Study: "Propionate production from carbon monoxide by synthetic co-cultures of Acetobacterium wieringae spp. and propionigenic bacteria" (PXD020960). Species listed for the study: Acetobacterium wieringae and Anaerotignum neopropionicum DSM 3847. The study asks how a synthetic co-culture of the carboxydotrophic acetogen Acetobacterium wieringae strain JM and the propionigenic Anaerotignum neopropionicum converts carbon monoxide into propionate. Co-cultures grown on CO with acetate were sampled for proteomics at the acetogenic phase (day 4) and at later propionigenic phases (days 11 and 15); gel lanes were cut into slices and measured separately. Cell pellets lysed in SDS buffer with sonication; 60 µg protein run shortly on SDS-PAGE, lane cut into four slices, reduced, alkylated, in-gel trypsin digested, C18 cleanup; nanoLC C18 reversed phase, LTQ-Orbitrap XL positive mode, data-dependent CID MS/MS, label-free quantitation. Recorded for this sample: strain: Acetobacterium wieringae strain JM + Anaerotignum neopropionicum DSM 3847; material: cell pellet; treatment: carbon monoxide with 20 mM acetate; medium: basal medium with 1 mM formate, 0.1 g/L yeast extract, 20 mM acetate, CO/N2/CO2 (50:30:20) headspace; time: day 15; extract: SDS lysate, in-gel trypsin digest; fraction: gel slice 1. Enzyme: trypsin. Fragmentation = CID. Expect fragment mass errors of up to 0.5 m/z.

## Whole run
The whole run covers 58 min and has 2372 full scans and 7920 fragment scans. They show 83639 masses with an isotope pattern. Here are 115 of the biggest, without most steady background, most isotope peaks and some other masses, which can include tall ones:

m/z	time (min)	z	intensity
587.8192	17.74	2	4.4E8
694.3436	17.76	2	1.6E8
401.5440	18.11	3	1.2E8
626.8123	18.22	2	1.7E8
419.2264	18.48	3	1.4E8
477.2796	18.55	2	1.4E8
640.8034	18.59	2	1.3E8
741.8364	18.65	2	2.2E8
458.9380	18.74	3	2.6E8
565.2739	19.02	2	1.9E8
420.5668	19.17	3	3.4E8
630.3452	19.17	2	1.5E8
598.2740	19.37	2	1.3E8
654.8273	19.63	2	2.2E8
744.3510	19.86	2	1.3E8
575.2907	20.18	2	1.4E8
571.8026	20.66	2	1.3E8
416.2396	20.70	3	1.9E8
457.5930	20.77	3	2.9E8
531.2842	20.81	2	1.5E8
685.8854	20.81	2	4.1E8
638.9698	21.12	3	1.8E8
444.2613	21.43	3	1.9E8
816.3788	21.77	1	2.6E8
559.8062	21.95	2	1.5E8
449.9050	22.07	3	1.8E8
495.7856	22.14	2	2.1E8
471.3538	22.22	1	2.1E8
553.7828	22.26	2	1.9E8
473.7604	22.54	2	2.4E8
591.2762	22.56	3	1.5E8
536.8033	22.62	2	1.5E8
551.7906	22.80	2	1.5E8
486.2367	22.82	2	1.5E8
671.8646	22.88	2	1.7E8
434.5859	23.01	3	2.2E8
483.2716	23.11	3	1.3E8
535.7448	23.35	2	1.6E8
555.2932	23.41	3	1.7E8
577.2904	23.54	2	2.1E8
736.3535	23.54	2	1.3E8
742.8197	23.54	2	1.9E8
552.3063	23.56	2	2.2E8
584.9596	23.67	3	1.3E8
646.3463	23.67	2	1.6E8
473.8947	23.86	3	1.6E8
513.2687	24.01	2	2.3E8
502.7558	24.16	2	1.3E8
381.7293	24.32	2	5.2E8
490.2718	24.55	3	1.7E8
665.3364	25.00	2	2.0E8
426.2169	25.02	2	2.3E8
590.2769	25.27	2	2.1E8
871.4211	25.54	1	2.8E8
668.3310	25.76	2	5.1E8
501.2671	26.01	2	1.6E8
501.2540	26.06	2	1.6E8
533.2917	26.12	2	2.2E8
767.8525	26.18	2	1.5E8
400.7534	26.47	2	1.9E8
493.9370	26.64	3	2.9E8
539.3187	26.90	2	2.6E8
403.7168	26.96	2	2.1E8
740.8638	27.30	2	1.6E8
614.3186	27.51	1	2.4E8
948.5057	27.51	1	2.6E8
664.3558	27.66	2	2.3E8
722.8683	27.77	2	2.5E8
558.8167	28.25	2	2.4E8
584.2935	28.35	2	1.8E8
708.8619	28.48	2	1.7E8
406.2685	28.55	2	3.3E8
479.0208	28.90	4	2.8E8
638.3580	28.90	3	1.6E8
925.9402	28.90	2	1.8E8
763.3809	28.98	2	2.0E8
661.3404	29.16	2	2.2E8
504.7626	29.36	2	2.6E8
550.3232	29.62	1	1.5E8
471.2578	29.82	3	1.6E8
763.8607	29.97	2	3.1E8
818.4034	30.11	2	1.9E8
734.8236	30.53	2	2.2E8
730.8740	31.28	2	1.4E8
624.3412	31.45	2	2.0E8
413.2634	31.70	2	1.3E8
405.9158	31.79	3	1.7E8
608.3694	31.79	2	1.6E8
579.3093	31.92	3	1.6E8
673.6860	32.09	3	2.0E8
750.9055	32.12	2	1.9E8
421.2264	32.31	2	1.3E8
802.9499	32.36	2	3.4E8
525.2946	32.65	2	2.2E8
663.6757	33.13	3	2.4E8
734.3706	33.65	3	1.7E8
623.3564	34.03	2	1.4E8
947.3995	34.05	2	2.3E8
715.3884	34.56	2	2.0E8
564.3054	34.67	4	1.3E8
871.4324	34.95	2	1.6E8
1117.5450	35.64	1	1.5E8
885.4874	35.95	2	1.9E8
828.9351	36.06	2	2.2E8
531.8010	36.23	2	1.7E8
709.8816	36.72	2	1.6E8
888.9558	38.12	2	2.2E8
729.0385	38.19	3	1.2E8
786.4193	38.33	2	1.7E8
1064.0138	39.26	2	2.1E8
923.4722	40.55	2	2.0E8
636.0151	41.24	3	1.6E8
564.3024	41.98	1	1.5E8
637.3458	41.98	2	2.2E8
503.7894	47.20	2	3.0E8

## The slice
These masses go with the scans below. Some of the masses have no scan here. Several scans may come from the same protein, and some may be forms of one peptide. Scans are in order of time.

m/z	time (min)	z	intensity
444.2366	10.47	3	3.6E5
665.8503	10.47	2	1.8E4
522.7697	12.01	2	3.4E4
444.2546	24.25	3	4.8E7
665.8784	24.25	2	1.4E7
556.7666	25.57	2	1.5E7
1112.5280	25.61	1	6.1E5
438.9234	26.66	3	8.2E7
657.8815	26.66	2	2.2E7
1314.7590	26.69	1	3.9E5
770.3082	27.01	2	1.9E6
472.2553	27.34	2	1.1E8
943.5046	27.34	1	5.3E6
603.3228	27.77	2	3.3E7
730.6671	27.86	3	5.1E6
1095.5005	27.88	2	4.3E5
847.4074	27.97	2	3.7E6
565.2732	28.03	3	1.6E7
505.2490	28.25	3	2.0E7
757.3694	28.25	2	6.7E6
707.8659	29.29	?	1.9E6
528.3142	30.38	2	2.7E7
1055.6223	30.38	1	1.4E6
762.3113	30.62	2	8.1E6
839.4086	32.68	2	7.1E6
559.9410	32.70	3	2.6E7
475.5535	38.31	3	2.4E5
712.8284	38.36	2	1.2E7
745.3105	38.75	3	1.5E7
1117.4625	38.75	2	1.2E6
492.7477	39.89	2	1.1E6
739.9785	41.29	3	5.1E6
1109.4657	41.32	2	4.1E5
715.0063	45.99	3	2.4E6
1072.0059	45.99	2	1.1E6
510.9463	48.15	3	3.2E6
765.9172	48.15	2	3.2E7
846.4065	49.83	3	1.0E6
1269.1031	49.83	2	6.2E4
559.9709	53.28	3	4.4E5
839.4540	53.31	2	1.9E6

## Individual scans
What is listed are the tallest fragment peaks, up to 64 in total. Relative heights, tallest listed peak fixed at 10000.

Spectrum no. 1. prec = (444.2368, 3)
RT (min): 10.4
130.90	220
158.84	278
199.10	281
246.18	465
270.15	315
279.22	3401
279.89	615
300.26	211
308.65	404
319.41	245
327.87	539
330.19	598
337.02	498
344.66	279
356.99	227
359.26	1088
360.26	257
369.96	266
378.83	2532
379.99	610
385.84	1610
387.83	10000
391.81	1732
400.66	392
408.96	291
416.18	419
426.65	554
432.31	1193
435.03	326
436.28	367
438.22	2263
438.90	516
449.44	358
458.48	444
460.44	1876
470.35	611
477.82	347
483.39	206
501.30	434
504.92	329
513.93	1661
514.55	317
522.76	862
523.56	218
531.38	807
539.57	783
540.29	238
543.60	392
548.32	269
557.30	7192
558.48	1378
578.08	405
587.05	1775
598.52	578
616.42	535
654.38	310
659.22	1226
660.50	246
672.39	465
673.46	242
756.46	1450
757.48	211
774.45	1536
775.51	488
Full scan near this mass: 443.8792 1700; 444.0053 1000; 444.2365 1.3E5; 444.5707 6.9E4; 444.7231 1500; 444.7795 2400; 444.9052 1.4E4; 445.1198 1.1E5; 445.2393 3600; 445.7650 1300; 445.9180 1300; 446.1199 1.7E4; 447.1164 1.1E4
Candidates:
* SAKEDKDPTLAR (prob. 99%)
Peak identities: y2 246.18; y5++ 279.22; y3 359.26; y3 13C 360.26; b7-H2O++ 378.83; b7++ 387.83; y10+++ or y7-H2O++ 391.81; b4 416.18; y4 460.44; y9-H2O++ 513.93; y9++ 522.76; b5 531.38; y5 557.30; y5 13C 558.48; y10++ 587.05; b6 659.22; y6 672.39; y6 13C 673.46; b7-H2O 756.46; b7-H2O 13C 757.48; b7 774.45; b7 13C 775.51

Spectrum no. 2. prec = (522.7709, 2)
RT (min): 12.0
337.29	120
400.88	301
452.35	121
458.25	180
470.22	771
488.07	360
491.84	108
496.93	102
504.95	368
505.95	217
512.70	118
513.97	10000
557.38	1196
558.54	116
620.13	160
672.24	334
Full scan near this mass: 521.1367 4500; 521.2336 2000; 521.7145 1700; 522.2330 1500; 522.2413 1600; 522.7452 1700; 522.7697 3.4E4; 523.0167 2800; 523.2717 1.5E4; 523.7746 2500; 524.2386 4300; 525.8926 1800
Against scan 1, the neutral mass is about 286.16 Da lighter. The peaks in common include scan 1's y5 and y6. Shifted by that mass: that scan's b7 to 488.07 (b4 here).
Candidates:
* EDKDPTLAR (prob. 85%)
Peak identities: y7++ 400.88; b4-H2O 470.22; b4 488.07; prec-H2O++ 513.97; y5 557.38; y5 13C 558.54; y6 672.24

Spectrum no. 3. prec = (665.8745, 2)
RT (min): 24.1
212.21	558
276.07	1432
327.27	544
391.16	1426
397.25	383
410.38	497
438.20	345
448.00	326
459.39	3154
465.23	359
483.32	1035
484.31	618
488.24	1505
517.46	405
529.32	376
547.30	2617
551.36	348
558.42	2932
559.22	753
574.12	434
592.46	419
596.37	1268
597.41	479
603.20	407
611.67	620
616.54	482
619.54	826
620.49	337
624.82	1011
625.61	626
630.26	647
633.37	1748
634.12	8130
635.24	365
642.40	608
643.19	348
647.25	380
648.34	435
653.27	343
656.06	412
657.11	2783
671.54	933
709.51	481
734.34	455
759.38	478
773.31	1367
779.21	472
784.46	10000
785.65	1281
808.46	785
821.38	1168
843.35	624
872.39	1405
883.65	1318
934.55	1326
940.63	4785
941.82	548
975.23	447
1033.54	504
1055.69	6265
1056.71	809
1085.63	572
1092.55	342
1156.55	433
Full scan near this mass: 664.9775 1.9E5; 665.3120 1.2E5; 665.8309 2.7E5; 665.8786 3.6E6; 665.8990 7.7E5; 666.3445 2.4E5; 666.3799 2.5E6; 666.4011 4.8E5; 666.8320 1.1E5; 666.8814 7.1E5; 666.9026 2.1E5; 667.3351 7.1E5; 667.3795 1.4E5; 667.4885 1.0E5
Candidates:
* M(+15.99)KDGVILVNVAR (prob. 90%)
Peak identities: b2 276.07; y3-H2O 327.27; b3 391.16; y4 459.39; b5-H2O 529.32; b5 547.30; y5 558.42; y11++ 592.46; b6-H2O 642.40; prec-H2O++ 657.11; y6 671.54; b7 773.31; y7 784.46; y7 13C 785.65; b8 872.39; y8 883.65; y9 940.63; y9 13C 941.82; y10 1055.69; y10 13C 1056.71; b10 1085.63; b11 1156.55

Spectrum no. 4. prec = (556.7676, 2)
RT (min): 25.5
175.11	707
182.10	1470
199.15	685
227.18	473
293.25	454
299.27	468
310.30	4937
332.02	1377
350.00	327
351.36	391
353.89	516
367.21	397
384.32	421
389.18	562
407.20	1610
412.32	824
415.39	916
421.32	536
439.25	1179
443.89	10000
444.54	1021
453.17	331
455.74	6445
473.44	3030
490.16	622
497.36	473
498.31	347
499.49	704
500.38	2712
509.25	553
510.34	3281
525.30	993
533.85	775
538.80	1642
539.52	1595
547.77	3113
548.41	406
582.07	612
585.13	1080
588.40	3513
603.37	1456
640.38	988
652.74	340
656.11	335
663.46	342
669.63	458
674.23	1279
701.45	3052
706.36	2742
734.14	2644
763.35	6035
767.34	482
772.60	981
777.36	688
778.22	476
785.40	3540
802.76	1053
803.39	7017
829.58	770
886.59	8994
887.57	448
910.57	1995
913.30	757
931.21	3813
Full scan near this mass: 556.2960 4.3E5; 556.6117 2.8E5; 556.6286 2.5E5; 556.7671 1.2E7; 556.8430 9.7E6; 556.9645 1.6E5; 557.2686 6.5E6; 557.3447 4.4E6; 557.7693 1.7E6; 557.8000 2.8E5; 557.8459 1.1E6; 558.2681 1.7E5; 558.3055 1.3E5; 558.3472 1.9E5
Candidates:
* DSFGPVAEKY (prob. 99%)
Peak identities: a2 175.11; y1 182.10; y2-NH3 293.25; y2 310.30; b3-H2O 332.02; b3 350.00; y6++ 353.89; b4-H2O 389.18; b4 407.20; y3-H2O 421.32; y3 439.25; y8++ 455.74; y9++ 499.49; y4 510.34; prec-H2O++ 547.77; b6 603.37; b7 674.23; y6 706.36; y7 763.35; b8-H2O 785.40; b8 803.39; y8 910.57

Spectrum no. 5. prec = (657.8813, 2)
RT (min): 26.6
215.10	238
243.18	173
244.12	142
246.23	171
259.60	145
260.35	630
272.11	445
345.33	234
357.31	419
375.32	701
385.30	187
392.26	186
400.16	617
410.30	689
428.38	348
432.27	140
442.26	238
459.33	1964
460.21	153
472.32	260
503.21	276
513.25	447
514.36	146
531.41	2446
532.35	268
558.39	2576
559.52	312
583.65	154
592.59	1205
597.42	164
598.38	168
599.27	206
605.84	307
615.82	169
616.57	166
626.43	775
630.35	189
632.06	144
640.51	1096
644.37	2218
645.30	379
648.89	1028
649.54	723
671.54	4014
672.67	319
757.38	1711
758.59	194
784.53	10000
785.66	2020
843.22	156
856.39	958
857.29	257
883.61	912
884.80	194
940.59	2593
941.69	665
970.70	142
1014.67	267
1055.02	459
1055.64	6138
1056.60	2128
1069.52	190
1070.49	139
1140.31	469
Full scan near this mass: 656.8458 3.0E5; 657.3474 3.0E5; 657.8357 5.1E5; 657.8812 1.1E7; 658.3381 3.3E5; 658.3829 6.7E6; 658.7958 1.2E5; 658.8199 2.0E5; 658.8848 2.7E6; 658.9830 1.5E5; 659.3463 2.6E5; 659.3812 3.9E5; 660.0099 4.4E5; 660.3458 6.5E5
Compared with scan 3, the neutral mass is about 15.99 Da lighter. Shared peaks include scan 3's y4, y5, y6, y7, y8, y9, y10 and y11++. Moved by the same mass: that scan's b2 to 260.35, b3 to 375.32, b5 to 531.41, b7 to 757.38, b8 to 856.39.
Candidates:
* MKDGVILVNVAR (prob. 99%)
Peak identities: b2 260.35; y3 345.33; b3-H2O 357.31; b3 375.32; y4 459.33; y4 13C 460.21; a5 503.21; b5-H2O 513.25; b5 531.41; b5 13C 532.35; y5 558.39; y5 13C 559.52; y11++ 592.59; b6-H2O 626.43; b6 644.37; b6 13C 645.30; prec-H2O++ 648.89; y6 671.54; y6 13C 672.67; b7 757.38; y7 784.53; y7 13C 785.66; b8 856.39; b8 13C 857.29; y8 883.61; y8 13C 884.80; y9 940.59; y9 13C 941.69; y10 1055.64; y10 13C 1056.60

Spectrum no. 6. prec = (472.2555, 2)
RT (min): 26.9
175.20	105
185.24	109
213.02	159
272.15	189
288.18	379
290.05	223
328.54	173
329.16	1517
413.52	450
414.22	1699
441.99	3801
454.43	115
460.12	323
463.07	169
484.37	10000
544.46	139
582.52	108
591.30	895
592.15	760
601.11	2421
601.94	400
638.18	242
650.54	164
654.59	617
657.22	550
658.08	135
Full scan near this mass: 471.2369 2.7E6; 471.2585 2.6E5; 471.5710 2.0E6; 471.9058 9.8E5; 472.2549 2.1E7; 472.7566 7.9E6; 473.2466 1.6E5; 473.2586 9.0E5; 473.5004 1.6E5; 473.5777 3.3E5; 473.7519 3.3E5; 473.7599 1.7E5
Candidates:
* EC(+57.02)GLPVLR (prob. 99%)
Peak identities: y2 288.18; b2 290.05; b3-H2O 329.16; b4 460.12; y4 484.37; b6-H2O 638.18

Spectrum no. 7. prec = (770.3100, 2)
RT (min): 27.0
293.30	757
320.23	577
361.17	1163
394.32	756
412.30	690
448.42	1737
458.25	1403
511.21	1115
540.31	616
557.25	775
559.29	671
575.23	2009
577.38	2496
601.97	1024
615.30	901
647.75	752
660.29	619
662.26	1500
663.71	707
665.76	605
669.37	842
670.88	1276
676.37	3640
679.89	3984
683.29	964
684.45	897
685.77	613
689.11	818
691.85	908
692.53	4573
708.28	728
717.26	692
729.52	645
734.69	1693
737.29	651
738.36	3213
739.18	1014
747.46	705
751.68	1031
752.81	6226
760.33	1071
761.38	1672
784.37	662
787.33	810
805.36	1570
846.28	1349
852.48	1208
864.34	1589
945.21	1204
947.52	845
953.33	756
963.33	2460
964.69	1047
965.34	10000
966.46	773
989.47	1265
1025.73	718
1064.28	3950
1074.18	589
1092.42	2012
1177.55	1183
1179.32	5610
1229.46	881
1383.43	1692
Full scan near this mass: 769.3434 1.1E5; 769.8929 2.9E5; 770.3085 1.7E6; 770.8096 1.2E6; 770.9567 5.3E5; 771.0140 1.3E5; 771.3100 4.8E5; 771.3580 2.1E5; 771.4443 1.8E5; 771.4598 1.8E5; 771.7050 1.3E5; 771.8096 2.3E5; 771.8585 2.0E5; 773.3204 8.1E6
Candidates:
* GVGM(+15.99)DVC(+57.02)EVEHEY (prob. 99%)
Peak identities: b4 361.17; y6-H2O++ 394.32; b5-H2O 458.25; b6-H2O 557.25; y4-H2O 559.29; b6 575.23; y4 577.38; b11++ 615.30; y10++ 663.71; y5 676.37; b12++ 679.89; y11++ 692.53; b7-H2O 717.26; prec-H2O++ 761.38; y6-H2O 787.33; y6 805.36; b8-H2O 846.28; b8 864.34; b9 963.33; y7 965.34; y7 13C 966.46; y8 1064.28; b10 1092.42; y9 1179.32; b11 1229.46; y11 1383.43

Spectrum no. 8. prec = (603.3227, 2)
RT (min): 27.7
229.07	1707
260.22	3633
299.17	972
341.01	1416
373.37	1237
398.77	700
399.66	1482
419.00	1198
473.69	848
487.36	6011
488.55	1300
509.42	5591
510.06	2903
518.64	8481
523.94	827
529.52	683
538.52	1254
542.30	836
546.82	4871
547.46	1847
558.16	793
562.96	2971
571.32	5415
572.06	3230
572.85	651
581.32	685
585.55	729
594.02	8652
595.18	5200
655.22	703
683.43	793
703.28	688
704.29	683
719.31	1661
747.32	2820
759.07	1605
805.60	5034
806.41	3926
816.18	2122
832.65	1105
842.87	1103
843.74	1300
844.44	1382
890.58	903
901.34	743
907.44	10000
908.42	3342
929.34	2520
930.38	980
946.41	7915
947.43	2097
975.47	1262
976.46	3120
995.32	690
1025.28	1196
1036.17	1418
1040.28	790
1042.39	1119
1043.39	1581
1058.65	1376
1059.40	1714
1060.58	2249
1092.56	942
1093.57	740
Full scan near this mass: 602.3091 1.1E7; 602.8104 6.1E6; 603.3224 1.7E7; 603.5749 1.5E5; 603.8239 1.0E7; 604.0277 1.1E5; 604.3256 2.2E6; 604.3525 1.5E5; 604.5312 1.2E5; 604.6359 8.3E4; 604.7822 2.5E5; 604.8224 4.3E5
Candidates:
* IGQC(+57.02)M(+15.99)INILK (prob. 99%)
Peak identities: y2 260.22; b3 299.17; y3 373.37; y4 487.36; y4 13C 488.55; y8++ 518.64; y9++ 546.82; prec-H2O++ 594.02; b6 719.31; y6 747.32; b7-NH3 816.18; y7 907.44; y7 13C 908.42; b8-NH3 929.34; b8-NH3 13C 930.38; b8 946.41; b8 13C 947.43; b9-NH3 1042.39; b9 1059.40; y9 1092.56; y9 13C 1093.57

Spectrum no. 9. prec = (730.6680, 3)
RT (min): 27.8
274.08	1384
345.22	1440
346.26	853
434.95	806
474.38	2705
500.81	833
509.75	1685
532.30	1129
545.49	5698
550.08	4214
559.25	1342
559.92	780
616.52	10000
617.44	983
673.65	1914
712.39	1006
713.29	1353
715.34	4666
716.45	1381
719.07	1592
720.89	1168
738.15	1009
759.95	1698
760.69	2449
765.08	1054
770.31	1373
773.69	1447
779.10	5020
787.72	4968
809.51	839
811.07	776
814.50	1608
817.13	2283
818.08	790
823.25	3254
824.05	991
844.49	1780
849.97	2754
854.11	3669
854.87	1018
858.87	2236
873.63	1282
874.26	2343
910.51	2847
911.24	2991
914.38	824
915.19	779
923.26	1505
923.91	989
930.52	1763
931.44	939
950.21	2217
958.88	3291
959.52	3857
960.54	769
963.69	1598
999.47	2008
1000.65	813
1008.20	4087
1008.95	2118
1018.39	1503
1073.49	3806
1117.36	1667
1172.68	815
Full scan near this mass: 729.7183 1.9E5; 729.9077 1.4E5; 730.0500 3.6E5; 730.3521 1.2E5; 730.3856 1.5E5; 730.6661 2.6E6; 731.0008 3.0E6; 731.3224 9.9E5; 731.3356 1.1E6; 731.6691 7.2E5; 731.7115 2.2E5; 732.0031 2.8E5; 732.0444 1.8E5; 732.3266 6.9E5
Candidates:
* AAGHDATC(+57.02)SFVNDEVAAEAVR (prob. 99%)
Peak identities: y2 274.08; y3 345.22; y4 474.38; b10-H2O++ 500.81; b10++ 509.75; y5 545.49; b11++ 559.25; y6 or b12++ 616.52; y7 715.34; y7 13C 716.45; b15-H2O++ 779.10; b15++ 787.72; b16-H2O++ 814.50; b16++ 823.25; y8 844.49; b17-H2O++ 849.97; b17++ 858.87; b19++ 958.88; y9 959.52; y9 13C 960.54; b20++ 1008.20; b10 1018.39; y10 1073.49; b11 1117.36; y11 1172.68

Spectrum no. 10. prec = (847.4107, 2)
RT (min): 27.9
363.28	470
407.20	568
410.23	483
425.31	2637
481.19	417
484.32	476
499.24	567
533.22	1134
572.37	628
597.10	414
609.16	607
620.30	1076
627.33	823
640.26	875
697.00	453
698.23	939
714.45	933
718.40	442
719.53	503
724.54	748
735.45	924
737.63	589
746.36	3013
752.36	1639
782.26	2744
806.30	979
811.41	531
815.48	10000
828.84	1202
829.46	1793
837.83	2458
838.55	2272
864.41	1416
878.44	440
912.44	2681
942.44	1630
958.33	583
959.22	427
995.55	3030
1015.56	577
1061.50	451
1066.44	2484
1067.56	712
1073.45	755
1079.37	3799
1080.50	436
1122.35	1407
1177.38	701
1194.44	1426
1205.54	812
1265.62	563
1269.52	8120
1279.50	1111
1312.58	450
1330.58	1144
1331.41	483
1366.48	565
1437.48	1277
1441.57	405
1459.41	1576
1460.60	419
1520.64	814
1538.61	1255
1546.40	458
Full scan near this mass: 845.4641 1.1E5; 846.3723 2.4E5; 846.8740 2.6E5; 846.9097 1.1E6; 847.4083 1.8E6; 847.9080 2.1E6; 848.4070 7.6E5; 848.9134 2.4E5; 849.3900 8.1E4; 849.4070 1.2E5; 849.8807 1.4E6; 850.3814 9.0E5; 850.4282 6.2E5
Candidates:
* SDVISLHC(+57.02)PLM(+15.99)PATH (prob. 99%)
Peak identities: y4-H2O 407.20; y4 425.31; b5-H2O 484.32; y5 572.37; y11++ 640.26; y12++ 697.00; y13++ 746.36; b7 752.36; y7 782.26; prec-H2O++ 838.55; b8 912.44; y8 942.44; y9-H2O 1061.50; y9 1079.37; y9 13C 1080.50; b10 1122.35; b11 1269.52; y11 1279.50; b12 1366.48; b13 1437.48; b14-H2O 1520.64; b14 1538.61

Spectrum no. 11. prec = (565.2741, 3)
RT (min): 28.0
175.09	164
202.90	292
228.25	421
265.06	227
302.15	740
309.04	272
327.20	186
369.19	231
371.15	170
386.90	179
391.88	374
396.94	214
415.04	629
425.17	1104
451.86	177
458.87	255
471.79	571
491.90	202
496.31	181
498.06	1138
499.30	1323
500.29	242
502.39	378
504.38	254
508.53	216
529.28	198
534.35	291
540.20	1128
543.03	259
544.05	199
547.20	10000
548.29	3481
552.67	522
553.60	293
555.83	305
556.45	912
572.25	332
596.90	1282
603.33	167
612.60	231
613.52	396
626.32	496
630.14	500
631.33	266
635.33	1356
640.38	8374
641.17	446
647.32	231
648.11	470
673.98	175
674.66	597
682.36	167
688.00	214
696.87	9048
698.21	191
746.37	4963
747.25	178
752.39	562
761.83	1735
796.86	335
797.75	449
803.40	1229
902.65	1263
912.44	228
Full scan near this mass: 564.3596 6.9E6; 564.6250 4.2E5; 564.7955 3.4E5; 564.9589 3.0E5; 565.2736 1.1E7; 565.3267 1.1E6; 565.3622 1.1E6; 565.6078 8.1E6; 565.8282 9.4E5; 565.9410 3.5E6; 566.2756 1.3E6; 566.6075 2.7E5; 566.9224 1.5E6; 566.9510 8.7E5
The same neutral mass as scan 10, at another charge and at about the same time. Recurring here: that scan's b7, b8, y4, y5, y11++, y12++ and y13++.
Candidates:
* SDVISLHC(+57.02)PLM(+15.99)PATH (prob. 99%)
Peak identities: b2 202.90; b3 302.15; y7++ 391.88; y4 425.17; y8++ 471.79; y13+++ 498.06; b5 502.39; y9++ 540.20; y5 572.25; y10++ 596.90; b11++ 635.33; y11++ 640.38; y12++ 696.87; y13++ 746.37; b7 752.39; b8 912.44

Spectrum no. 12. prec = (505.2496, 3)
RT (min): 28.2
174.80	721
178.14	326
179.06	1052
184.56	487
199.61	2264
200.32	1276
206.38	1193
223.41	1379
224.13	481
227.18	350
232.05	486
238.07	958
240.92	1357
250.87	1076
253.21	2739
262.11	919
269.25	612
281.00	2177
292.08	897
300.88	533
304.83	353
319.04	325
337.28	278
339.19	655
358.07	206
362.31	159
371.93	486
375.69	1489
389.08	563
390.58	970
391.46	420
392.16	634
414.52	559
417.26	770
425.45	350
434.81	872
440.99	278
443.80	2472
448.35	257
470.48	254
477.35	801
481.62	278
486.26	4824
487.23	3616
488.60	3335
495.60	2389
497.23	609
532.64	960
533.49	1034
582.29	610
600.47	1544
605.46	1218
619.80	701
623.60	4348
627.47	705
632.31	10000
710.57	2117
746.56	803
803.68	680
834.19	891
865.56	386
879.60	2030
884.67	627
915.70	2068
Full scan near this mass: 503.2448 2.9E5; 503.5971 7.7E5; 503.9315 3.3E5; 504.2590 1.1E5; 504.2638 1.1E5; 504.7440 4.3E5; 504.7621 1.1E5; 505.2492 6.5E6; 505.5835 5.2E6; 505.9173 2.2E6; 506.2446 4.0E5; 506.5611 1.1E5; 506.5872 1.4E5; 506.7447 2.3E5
Candidates:
* SYWKDSFGPVAEK (prob. 85%)
Peak identities: y6++ 300.88; b8-H2O++ 477.35; b8++ 486.26; y6 600.47; b11++ 619.80; y11-H2O++ 623.60; y11++ 632.31

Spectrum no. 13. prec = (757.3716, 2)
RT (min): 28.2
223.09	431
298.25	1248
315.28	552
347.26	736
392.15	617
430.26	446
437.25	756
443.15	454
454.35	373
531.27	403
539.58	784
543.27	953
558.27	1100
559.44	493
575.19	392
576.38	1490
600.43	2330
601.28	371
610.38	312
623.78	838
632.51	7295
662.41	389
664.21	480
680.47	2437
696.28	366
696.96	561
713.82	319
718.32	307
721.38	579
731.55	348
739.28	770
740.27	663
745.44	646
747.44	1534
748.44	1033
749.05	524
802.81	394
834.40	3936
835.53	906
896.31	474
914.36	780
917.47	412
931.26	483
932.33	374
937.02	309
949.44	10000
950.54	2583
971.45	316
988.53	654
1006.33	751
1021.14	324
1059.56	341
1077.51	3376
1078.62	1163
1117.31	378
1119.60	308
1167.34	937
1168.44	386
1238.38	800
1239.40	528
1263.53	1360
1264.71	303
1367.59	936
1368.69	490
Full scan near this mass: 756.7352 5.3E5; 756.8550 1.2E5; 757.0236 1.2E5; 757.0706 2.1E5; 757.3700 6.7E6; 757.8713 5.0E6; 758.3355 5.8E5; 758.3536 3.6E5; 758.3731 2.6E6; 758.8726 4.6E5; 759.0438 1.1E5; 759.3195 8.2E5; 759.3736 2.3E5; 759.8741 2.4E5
Candidates:
* SYWKDSFGPVAEK (prob. 99%)
Peak identities: a2 223.09; y3 347.26; b3 437.25; y5 543.27; y6 600.43; y6 13C 601.28; y11++ 632.51; b5-H2O 662.41; b5 680.47; y12++ 713.82; a6 739.28; y7 747.44; y8 834.40; y8 13C 835.53; b7-H2O 896.31; b7 914.36; y9 949.44; y9 13C 950.54; b8 971.45; y10-H2O 1059.56; y10 1077.51; y10 13C 1078.62; b10 1167.34; b10 13C 1168.44; b11 1238.38; b11 13C 1239.40; y11 1263.53; y11 13C 1264.71; b12 1367.59; b12 13C 1368.69

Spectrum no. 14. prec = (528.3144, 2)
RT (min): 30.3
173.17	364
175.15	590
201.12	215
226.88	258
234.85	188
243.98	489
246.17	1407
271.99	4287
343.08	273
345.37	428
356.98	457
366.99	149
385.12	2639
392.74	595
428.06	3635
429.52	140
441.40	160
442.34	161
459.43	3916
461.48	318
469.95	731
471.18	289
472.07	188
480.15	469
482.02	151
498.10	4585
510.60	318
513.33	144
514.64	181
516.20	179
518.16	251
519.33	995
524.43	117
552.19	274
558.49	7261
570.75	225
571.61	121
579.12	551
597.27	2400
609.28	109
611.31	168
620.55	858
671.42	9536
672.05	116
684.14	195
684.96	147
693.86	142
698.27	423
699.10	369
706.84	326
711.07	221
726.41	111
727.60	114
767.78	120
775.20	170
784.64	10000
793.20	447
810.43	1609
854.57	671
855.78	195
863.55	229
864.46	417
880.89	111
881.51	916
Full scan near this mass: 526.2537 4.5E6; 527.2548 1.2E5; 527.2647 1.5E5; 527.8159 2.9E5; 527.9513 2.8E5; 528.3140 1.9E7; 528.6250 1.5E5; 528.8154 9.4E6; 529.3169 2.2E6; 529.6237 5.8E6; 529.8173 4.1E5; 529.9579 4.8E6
Against scan 5, this peptide measures about 259.13 Da lighter. Shared peaks include that scan's y3, y4, y5, y6 and y7. Shifted by that mass: scan 5's b5 to 271.99 (b3 here), b6 to 385.12 (b4 here), b7 to 498.10 (b5 here), b8 to 597.27 (b6 here).
Candidates:
* DGVILVNVAR (prob. 99%)
Peak identities: b2 173.17; y1 175.15; y2 246.17; b3 271.99; y3 345.37; b4 385.12; y7++ 392.74; y4 459.43; b5-H2O 480.15; b5 498.10; prec-H2O++ 519.33; y5 558.49; b6 597.27; y6 671.42; y7 784.64; b8 810.43; b9-H2O 863.55; b9-NH3 864.46; b9 881.51

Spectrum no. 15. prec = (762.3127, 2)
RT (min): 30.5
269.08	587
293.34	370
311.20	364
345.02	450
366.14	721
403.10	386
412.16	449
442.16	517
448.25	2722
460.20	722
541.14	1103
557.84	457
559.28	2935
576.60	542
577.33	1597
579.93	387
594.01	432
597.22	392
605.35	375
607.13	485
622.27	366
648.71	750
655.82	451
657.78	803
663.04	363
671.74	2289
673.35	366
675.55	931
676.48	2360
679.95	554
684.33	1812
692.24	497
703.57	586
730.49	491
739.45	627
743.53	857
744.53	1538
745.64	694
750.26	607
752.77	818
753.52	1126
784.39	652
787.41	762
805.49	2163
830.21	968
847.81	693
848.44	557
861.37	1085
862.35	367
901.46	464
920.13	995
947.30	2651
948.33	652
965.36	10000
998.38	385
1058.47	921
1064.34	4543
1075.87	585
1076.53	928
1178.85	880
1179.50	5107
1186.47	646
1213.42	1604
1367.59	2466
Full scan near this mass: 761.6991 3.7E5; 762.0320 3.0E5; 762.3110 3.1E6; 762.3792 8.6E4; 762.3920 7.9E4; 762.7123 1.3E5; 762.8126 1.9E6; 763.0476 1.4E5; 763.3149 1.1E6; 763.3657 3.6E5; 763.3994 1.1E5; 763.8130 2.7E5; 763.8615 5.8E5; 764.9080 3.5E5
Against scan 7, this peptide measures about 15.99 Da lighter. The peaks in common include scan 7's y4, y5, y6, y7, y8 and y9. Shifted by that mass: that scan's b4 to 345.02, b6 to 559.28, b8 to 848.44, b10 to 1076.53, b11 to 1213.42.
Candidates:
* GVGMDVC(+57.02)EVEHEY (prob. 99%)
Peak identities: y2 311.20; b4 345.02; b5-H2O 442.16; y3 448.25; b5 460.20; b6-H2O 541.14; b6 559.28; y4 577.33; y10++ 655.82; b12++ 671.74; y11-H2O++ 675.55; y5 676.48; y11++ 684.33; prec-H2O++ 753.52; y6-H2O 787.41; y6 805.49; b8-H2O 830.21; b8 848.44; b9 or y7-H2O 947.30; y7 965.36; b10-H2O 1058.47; y8 1064.34; b10 1076.53; y9 1179.50; b11 1213.42; y11 1367.59

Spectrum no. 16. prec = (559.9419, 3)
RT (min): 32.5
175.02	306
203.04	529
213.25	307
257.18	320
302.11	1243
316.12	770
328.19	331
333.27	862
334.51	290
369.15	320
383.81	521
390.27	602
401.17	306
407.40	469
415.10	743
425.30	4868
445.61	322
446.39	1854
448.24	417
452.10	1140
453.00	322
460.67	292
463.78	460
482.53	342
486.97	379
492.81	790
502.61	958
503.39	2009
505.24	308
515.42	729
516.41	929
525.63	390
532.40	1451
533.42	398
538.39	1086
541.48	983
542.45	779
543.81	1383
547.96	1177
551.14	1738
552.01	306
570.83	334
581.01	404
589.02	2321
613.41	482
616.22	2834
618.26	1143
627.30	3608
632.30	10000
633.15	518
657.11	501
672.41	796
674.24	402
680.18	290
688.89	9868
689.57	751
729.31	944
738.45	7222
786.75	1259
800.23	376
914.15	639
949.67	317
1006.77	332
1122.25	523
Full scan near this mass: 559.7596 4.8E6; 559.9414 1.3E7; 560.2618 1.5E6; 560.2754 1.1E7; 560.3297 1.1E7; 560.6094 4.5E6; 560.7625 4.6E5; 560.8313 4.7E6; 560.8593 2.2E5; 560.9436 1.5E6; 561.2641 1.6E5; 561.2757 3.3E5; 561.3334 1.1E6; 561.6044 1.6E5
Against scan 11, this peptide measures about 16.00 Da lighter. Shared peaks include that scan's b2, b3 and y4. Shifted by that mass, divided by the ion's charge: scan 11's b11++ to 627.30, y7++ to 383.81, y8++ to 463.78, y9++ to 532.40, y10++ to 589.02.
Candidates:
* SDVISLHC(+57.02)PLMPATH (prob. 99%)
Peak identities: b2 203.04; y2 257.18; b3 302.11; y3 328.19; y7++ 383.81; y4 425.30; y8++ 463.78; b9++ 505.24; y9++ 532.40; y5-H2O 538.39; y10++ 589.02; b11-H2O++ 618.26; b11++ 627.30; y11++ 632.30; y12++ 688.89; y13++ 738.45

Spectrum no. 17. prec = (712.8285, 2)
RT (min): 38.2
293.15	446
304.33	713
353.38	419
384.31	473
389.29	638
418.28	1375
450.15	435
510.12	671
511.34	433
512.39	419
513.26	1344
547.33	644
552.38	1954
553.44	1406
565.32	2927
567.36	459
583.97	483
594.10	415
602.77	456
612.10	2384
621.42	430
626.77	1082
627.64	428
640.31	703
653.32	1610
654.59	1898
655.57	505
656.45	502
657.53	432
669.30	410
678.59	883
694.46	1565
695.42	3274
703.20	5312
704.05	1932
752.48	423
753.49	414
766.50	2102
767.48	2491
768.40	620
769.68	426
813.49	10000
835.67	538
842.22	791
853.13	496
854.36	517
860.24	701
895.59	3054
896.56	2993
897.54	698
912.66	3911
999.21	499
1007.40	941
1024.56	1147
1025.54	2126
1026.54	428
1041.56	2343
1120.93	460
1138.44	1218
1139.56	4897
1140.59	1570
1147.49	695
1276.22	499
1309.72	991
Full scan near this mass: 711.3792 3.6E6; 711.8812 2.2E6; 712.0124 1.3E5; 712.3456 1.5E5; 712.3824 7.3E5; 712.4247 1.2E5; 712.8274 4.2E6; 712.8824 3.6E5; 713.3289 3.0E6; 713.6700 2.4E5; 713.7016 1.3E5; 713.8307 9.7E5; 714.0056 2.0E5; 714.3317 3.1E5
Candidates:
* YGYEVTFFNER (prob. 99%)
Peak identities: y2 304.33; b3 384.31; y3 418.28; b4 513.26; y4-H2O 547.33; y4 565.32; y5-H2O 694.46; y5-NH3 or b6-H2O 695.42; y6 813.49; y7 912.66; b8 1007.40; y8-NH3 1024.56; y8 1041.56

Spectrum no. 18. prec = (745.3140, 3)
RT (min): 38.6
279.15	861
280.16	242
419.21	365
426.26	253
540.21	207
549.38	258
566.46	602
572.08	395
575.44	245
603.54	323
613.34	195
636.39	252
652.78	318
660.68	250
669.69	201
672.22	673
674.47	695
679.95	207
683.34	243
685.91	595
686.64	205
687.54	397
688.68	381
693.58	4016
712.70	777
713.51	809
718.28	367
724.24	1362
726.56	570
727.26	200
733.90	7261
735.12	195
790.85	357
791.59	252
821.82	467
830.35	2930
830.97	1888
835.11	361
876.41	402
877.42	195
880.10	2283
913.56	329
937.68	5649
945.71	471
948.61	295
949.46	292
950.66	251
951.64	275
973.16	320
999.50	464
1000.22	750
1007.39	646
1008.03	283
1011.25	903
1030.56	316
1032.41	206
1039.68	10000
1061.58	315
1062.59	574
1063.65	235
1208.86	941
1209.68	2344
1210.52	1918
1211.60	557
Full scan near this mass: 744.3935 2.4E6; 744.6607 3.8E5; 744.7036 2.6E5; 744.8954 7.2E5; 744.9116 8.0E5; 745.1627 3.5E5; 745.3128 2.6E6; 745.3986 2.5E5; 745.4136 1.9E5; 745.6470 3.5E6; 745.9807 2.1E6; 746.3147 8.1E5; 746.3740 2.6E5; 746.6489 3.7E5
Relative to scan 7, the neutral mass is about 694.31 Da heavier. Recurring here: that scan's b6 and b12++. Moved by the same mass, divided by the ion's charge: scan 7's y10++ to 1011.25 (y15++ here), y11++ to 1039.68 (y16++ here).
Candidates:
* GVGM(+15.99)DVC(+57.02)EVEHEYFFEDR (prob. 99%)
Peak identities: y3 419.21; b6 575.44; y9++ 636.39; b12++ 679.95; y10++ 685.91; y16+++ 693.58; y5 713.51; y12++ 830.35; y6 876.41; y6 13C 877.42; y13++ 880.10; y14++ 937.68; y15++ 1011.25; y16++ 1039.68

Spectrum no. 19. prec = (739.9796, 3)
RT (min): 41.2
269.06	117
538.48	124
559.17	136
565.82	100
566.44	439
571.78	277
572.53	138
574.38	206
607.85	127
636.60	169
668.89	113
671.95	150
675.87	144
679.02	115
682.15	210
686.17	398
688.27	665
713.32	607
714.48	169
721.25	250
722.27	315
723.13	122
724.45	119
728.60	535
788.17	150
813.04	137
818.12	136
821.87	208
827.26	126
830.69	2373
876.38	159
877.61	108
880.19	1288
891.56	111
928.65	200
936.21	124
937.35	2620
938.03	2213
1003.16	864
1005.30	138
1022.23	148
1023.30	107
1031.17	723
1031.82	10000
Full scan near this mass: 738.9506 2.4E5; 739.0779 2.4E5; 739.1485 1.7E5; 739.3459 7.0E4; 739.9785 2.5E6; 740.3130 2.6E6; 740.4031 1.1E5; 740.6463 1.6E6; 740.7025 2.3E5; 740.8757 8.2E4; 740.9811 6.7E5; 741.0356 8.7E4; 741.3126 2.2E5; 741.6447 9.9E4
Relative to scan 18, the neutral mass is about 16.00 Da lighter. Shared peaks include scan 18's y5, y10++, y12++, y13++ and y14++. Shifted by that mass, divided by the ion's charge: that scan's y15++ to 1003.16, y16++ to 1031.82, y16+++ to 688.27.
Candidates:
* GVGMDVC(+57.02)EVEHEYFFEDR (prob. 99%)
Peak identities: y4 566.44; y8++ 571.78; y10++ 686.17; y16+++ 688.27; y5 713.32; y5 13C 714.48; y17+++ 721.25; y12++ 830.69; y13++ 880.19; y14++ 937.35; y15++ 1003.16; y16++ 1031.82

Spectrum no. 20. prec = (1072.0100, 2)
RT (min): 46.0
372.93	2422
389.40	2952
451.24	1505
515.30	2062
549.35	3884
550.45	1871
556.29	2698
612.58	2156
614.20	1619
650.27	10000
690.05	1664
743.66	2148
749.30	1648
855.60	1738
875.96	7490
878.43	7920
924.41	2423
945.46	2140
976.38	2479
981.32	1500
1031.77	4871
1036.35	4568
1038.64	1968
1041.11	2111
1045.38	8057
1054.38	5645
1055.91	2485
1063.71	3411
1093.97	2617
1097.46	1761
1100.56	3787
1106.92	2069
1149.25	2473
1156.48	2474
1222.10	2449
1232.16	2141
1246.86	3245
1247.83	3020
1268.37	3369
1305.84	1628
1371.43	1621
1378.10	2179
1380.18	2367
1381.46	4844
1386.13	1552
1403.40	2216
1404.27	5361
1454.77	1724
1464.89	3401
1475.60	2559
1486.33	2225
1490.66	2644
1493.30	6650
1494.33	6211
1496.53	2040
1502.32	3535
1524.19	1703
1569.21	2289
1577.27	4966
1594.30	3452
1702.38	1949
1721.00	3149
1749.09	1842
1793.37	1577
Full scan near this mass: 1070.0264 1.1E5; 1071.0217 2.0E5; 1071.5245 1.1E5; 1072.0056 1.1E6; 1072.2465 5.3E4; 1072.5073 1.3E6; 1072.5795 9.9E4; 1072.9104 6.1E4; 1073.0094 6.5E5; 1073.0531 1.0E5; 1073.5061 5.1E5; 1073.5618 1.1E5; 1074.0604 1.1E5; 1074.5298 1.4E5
Candidates:
* AFLTEEALTSMAEVTC(+57.02)GNAK (prob. 99%)
Peak identities: y4 389.40; y5 549.35; y5 13C 550.45; y6 650.27; y7 749.30; y8 878.43; b9 976.38; y19++ 1036.35; y12 1268.37; y13 1381.46; b14-H2O 1475.60

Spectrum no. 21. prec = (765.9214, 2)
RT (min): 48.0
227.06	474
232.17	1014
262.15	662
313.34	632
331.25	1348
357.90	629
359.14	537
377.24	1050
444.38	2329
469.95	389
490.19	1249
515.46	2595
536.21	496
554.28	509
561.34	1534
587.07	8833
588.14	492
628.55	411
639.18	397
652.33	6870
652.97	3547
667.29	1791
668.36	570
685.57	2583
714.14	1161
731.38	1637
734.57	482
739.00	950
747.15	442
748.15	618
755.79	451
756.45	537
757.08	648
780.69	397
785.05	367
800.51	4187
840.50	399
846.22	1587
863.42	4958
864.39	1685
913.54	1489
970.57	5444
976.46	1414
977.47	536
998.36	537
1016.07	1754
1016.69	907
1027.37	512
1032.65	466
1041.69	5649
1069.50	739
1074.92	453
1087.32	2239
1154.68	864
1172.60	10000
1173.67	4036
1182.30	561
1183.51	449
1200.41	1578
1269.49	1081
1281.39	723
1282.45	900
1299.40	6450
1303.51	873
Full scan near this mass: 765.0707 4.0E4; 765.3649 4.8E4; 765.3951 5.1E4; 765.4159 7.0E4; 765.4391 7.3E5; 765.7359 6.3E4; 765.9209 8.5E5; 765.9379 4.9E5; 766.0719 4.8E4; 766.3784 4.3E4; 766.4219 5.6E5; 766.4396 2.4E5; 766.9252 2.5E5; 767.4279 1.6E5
Candidates:
* NFDIAGLDGIALVGR (prob. 99%)
Peak identities: y2 232.17; b2 262.15; y3-H2O 313.34; y3 331.25; b3 377.24; y4 444.38; b4 490.19; y5 515.46; b5 561.34; y6 628.55; y7 685.57; b7 731.38; prec-H2O++ 757.08; y8 800.51; b8 846.22; y9 913.54; y10 970.57; b10-H2O 998.36; b10 1016.69; y11 1041.69; b11-H2O 1069.50; b11 1087.32; y12 1154.68; b12 1200.41; y13 1269.49

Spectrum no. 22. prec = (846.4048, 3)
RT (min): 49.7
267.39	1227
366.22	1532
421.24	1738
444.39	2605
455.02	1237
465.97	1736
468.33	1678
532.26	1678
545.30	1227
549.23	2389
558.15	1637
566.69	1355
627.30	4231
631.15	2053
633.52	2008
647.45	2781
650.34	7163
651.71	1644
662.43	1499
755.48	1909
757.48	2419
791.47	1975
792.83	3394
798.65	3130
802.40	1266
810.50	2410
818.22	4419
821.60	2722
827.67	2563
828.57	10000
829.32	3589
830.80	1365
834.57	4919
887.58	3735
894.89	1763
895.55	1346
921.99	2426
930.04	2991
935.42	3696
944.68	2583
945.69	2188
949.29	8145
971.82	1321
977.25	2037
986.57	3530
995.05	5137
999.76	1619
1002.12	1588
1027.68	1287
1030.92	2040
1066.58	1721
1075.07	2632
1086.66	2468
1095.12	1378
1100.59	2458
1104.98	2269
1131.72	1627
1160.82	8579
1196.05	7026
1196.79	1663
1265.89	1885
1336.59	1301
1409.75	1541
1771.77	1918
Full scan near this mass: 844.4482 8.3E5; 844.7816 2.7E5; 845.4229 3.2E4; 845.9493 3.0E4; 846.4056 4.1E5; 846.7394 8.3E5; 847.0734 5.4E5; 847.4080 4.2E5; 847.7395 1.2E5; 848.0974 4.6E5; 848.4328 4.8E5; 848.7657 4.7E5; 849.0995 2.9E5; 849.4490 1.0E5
Candidates:
* SGHLAFLTEEALTSMAEVTC(+57.02)GNAK (prob. 99%)
Peak identities: y5-NH3 532.26; y5 549.23; y6 650.34; y15++ 791.47; y22+++ 798.65; b16-H2O++ 821.60; b8 827.67; b16++ 830.80; b17++ 894.89; b18-H2O++ 935.42; b18++ 944.68; y9 949.29; b19++ 995.05; y19-H2O++ 1027.68; b20++ 1075.07; b22++ 1160.82; b23++ 1196.05

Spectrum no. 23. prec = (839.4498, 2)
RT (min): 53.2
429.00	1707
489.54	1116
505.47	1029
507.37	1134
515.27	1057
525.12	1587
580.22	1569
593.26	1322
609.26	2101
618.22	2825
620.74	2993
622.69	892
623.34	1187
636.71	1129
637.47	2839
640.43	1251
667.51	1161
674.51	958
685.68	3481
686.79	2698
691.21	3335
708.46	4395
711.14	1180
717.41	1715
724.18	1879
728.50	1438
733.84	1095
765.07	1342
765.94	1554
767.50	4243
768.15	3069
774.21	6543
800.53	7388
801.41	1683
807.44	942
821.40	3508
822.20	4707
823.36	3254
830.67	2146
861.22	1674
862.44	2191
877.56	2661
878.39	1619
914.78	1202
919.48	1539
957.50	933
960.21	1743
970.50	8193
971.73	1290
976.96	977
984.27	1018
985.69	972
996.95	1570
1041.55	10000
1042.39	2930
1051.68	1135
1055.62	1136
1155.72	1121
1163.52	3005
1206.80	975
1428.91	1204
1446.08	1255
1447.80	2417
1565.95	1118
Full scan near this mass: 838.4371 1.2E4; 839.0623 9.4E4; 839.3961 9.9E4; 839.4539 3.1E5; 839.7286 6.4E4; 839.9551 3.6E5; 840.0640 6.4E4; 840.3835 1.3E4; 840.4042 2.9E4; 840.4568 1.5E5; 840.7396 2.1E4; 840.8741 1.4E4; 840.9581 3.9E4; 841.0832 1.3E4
Relative to scan 21, this peptide measures about 147.06 Da heavier. Recurring here: that scan's y5, y7, y8, y10 and y11. Moved by the same mass: that scan's b4 to 637.47 (b5 here), b5 to 708.46 (b6 here), b10 to 1163.52 (b11 here).
Candidates:
* FNFDIAGLDGIALVGR (prob. 90%)
Peak identities: b4-NH3 507.37; y5 515.27; a5 609.26; b5 637.47; y7-H2O 667.51; y7 685.68; b6 708.46; y15++ 765.94; y8 800.53; y8 13C 801.41; prec-H2O++ 830.67; y10 970.50; y11 1041.55; y11 13C 1042.39; b11 1163.52; b14-H2O 1428.91

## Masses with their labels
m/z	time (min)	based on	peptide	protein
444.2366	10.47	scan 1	SAKEDKDPTLAR	ldhA
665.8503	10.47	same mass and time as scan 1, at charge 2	SAKEDKDPTLAR	ldhA
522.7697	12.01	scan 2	EDKDPTLAR	ldhA
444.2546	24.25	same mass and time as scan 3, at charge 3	M(+15.99)KDGVILVNVAR	ldhA
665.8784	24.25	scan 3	M(+15.99)KDGVILVNVAR	ldhA
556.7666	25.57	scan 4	DSFGPVAEKY	ldhA
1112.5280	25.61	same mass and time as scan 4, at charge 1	DSFGPVAEKY	ldhA
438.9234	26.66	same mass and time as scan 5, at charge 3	MKDGVILVNVAR	ldhA
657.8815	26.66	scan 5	MKDGVILVNVAR	ldhA
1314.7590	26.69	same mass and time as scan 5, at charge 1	MKDGVILVNVAR	ldhA
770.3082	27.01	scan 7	GVGM(+15.99)DVC(+57.02)EVEHEY	ldhA
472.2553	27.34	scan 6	EC(+57.02)GLPVLR	ldhA
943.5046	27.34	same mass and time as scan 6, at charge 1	EC(+57.02)GLPVLR	ldhA
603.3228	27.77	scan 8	IGQC(+57.02)M(+15.99)INILK	ldhA
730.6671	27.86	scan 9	AAGHDATC(+57.02)SFVNDEVAAEAVR	ldhA
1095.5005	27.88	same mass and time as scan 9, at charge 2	AAGHDATC(+57.02)SFVNDEVAAEAVR	ldhA
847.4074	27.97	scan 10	SDVISLHC(+57.02)PLM(+15.99)PATH	ldhA
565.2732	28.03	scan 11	SDVISLHC(+57.02)PLM(+15.99)PATH	ldhA
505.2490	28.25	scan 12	SYWKDSFGPVAEK	ldhA
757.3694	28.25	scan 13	SYWKDSFGPVAEK	ldhA
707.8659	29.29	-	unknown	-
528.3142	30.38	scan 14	DGVILVNVAR	ldhA
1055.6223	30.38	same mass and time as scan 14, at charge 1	DGVILVNVAR	ldhA
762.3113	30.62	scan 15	GVGMDVC(+57.02)EVEHEY	ldhA
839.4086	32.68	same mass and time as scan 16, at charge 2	SDVISLHC(+57.02)PLMPATH	ldhA
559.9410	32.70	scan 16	SDVISLHC(+57.02)PLMPATH	ldhA
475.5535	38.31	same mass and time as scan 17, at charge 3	YGYEVTFFNER	ldhA
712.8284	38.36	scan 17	YGYEVTFFNER	ldhA
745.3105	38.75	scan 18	GVGM(+15.99)DVC(+57.02)EVEHEYFFEDR	ldhA
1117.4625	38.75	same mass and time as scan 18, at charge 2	GVGM(+15.99)DVC(+57.02)EVEHEYFFEDR	ldhA
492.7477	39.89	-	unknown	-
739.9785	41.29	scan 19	GVGMDVC(+57.02)EVEHEYFFEDR	ldhA
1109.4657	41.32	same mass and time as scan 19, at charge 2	GVGMDVC(+57.02)EVEHEYFFEDR	ldhA
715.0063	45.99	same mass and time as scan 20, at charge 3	AFLTEEALTSMAEVTC(+57.02)GNAK	ldhA
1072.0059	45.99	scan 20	AFLTEEALTSMAEVTC(+57.02)GNAK	ldhA
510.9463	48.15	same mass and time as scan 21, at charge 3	NFDIAGLDGIALVGR	ldhA
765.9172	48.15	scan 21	NFDIAGLDGIALVGR	ldhA
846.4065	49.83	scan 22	SGHLAFLTEEALTSMAEVTC(+57.02)GNAK	ldhA
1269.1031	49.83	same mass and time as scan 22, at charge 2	SGHLAFLTEEALTSMAEVTC(+57.02)GNAK	ldhA
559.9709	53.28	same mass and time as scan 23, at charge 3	FNFDIAGLDGIALVGR	ldhA
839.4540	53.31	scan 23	FNFDIAGLDGIALVGR	ldhA

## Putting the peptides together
- Scans 1, 2, 3, 4, 5, 6, 7, 8, 9, 10, 11, 12, 13, 14, 15, 16, 17, 18, 19, 20, 21, 22 and 23: 17 peptides of D-lactate dehydrogenase (ldhA, A0A136WBX3, Anaerotignum neopropionicum). These scans cover residues 10-33, 42-62, 89-96, 130-145, 155-164, 195-209, 220-231, 251-280 and 290-313 of its 326 residues.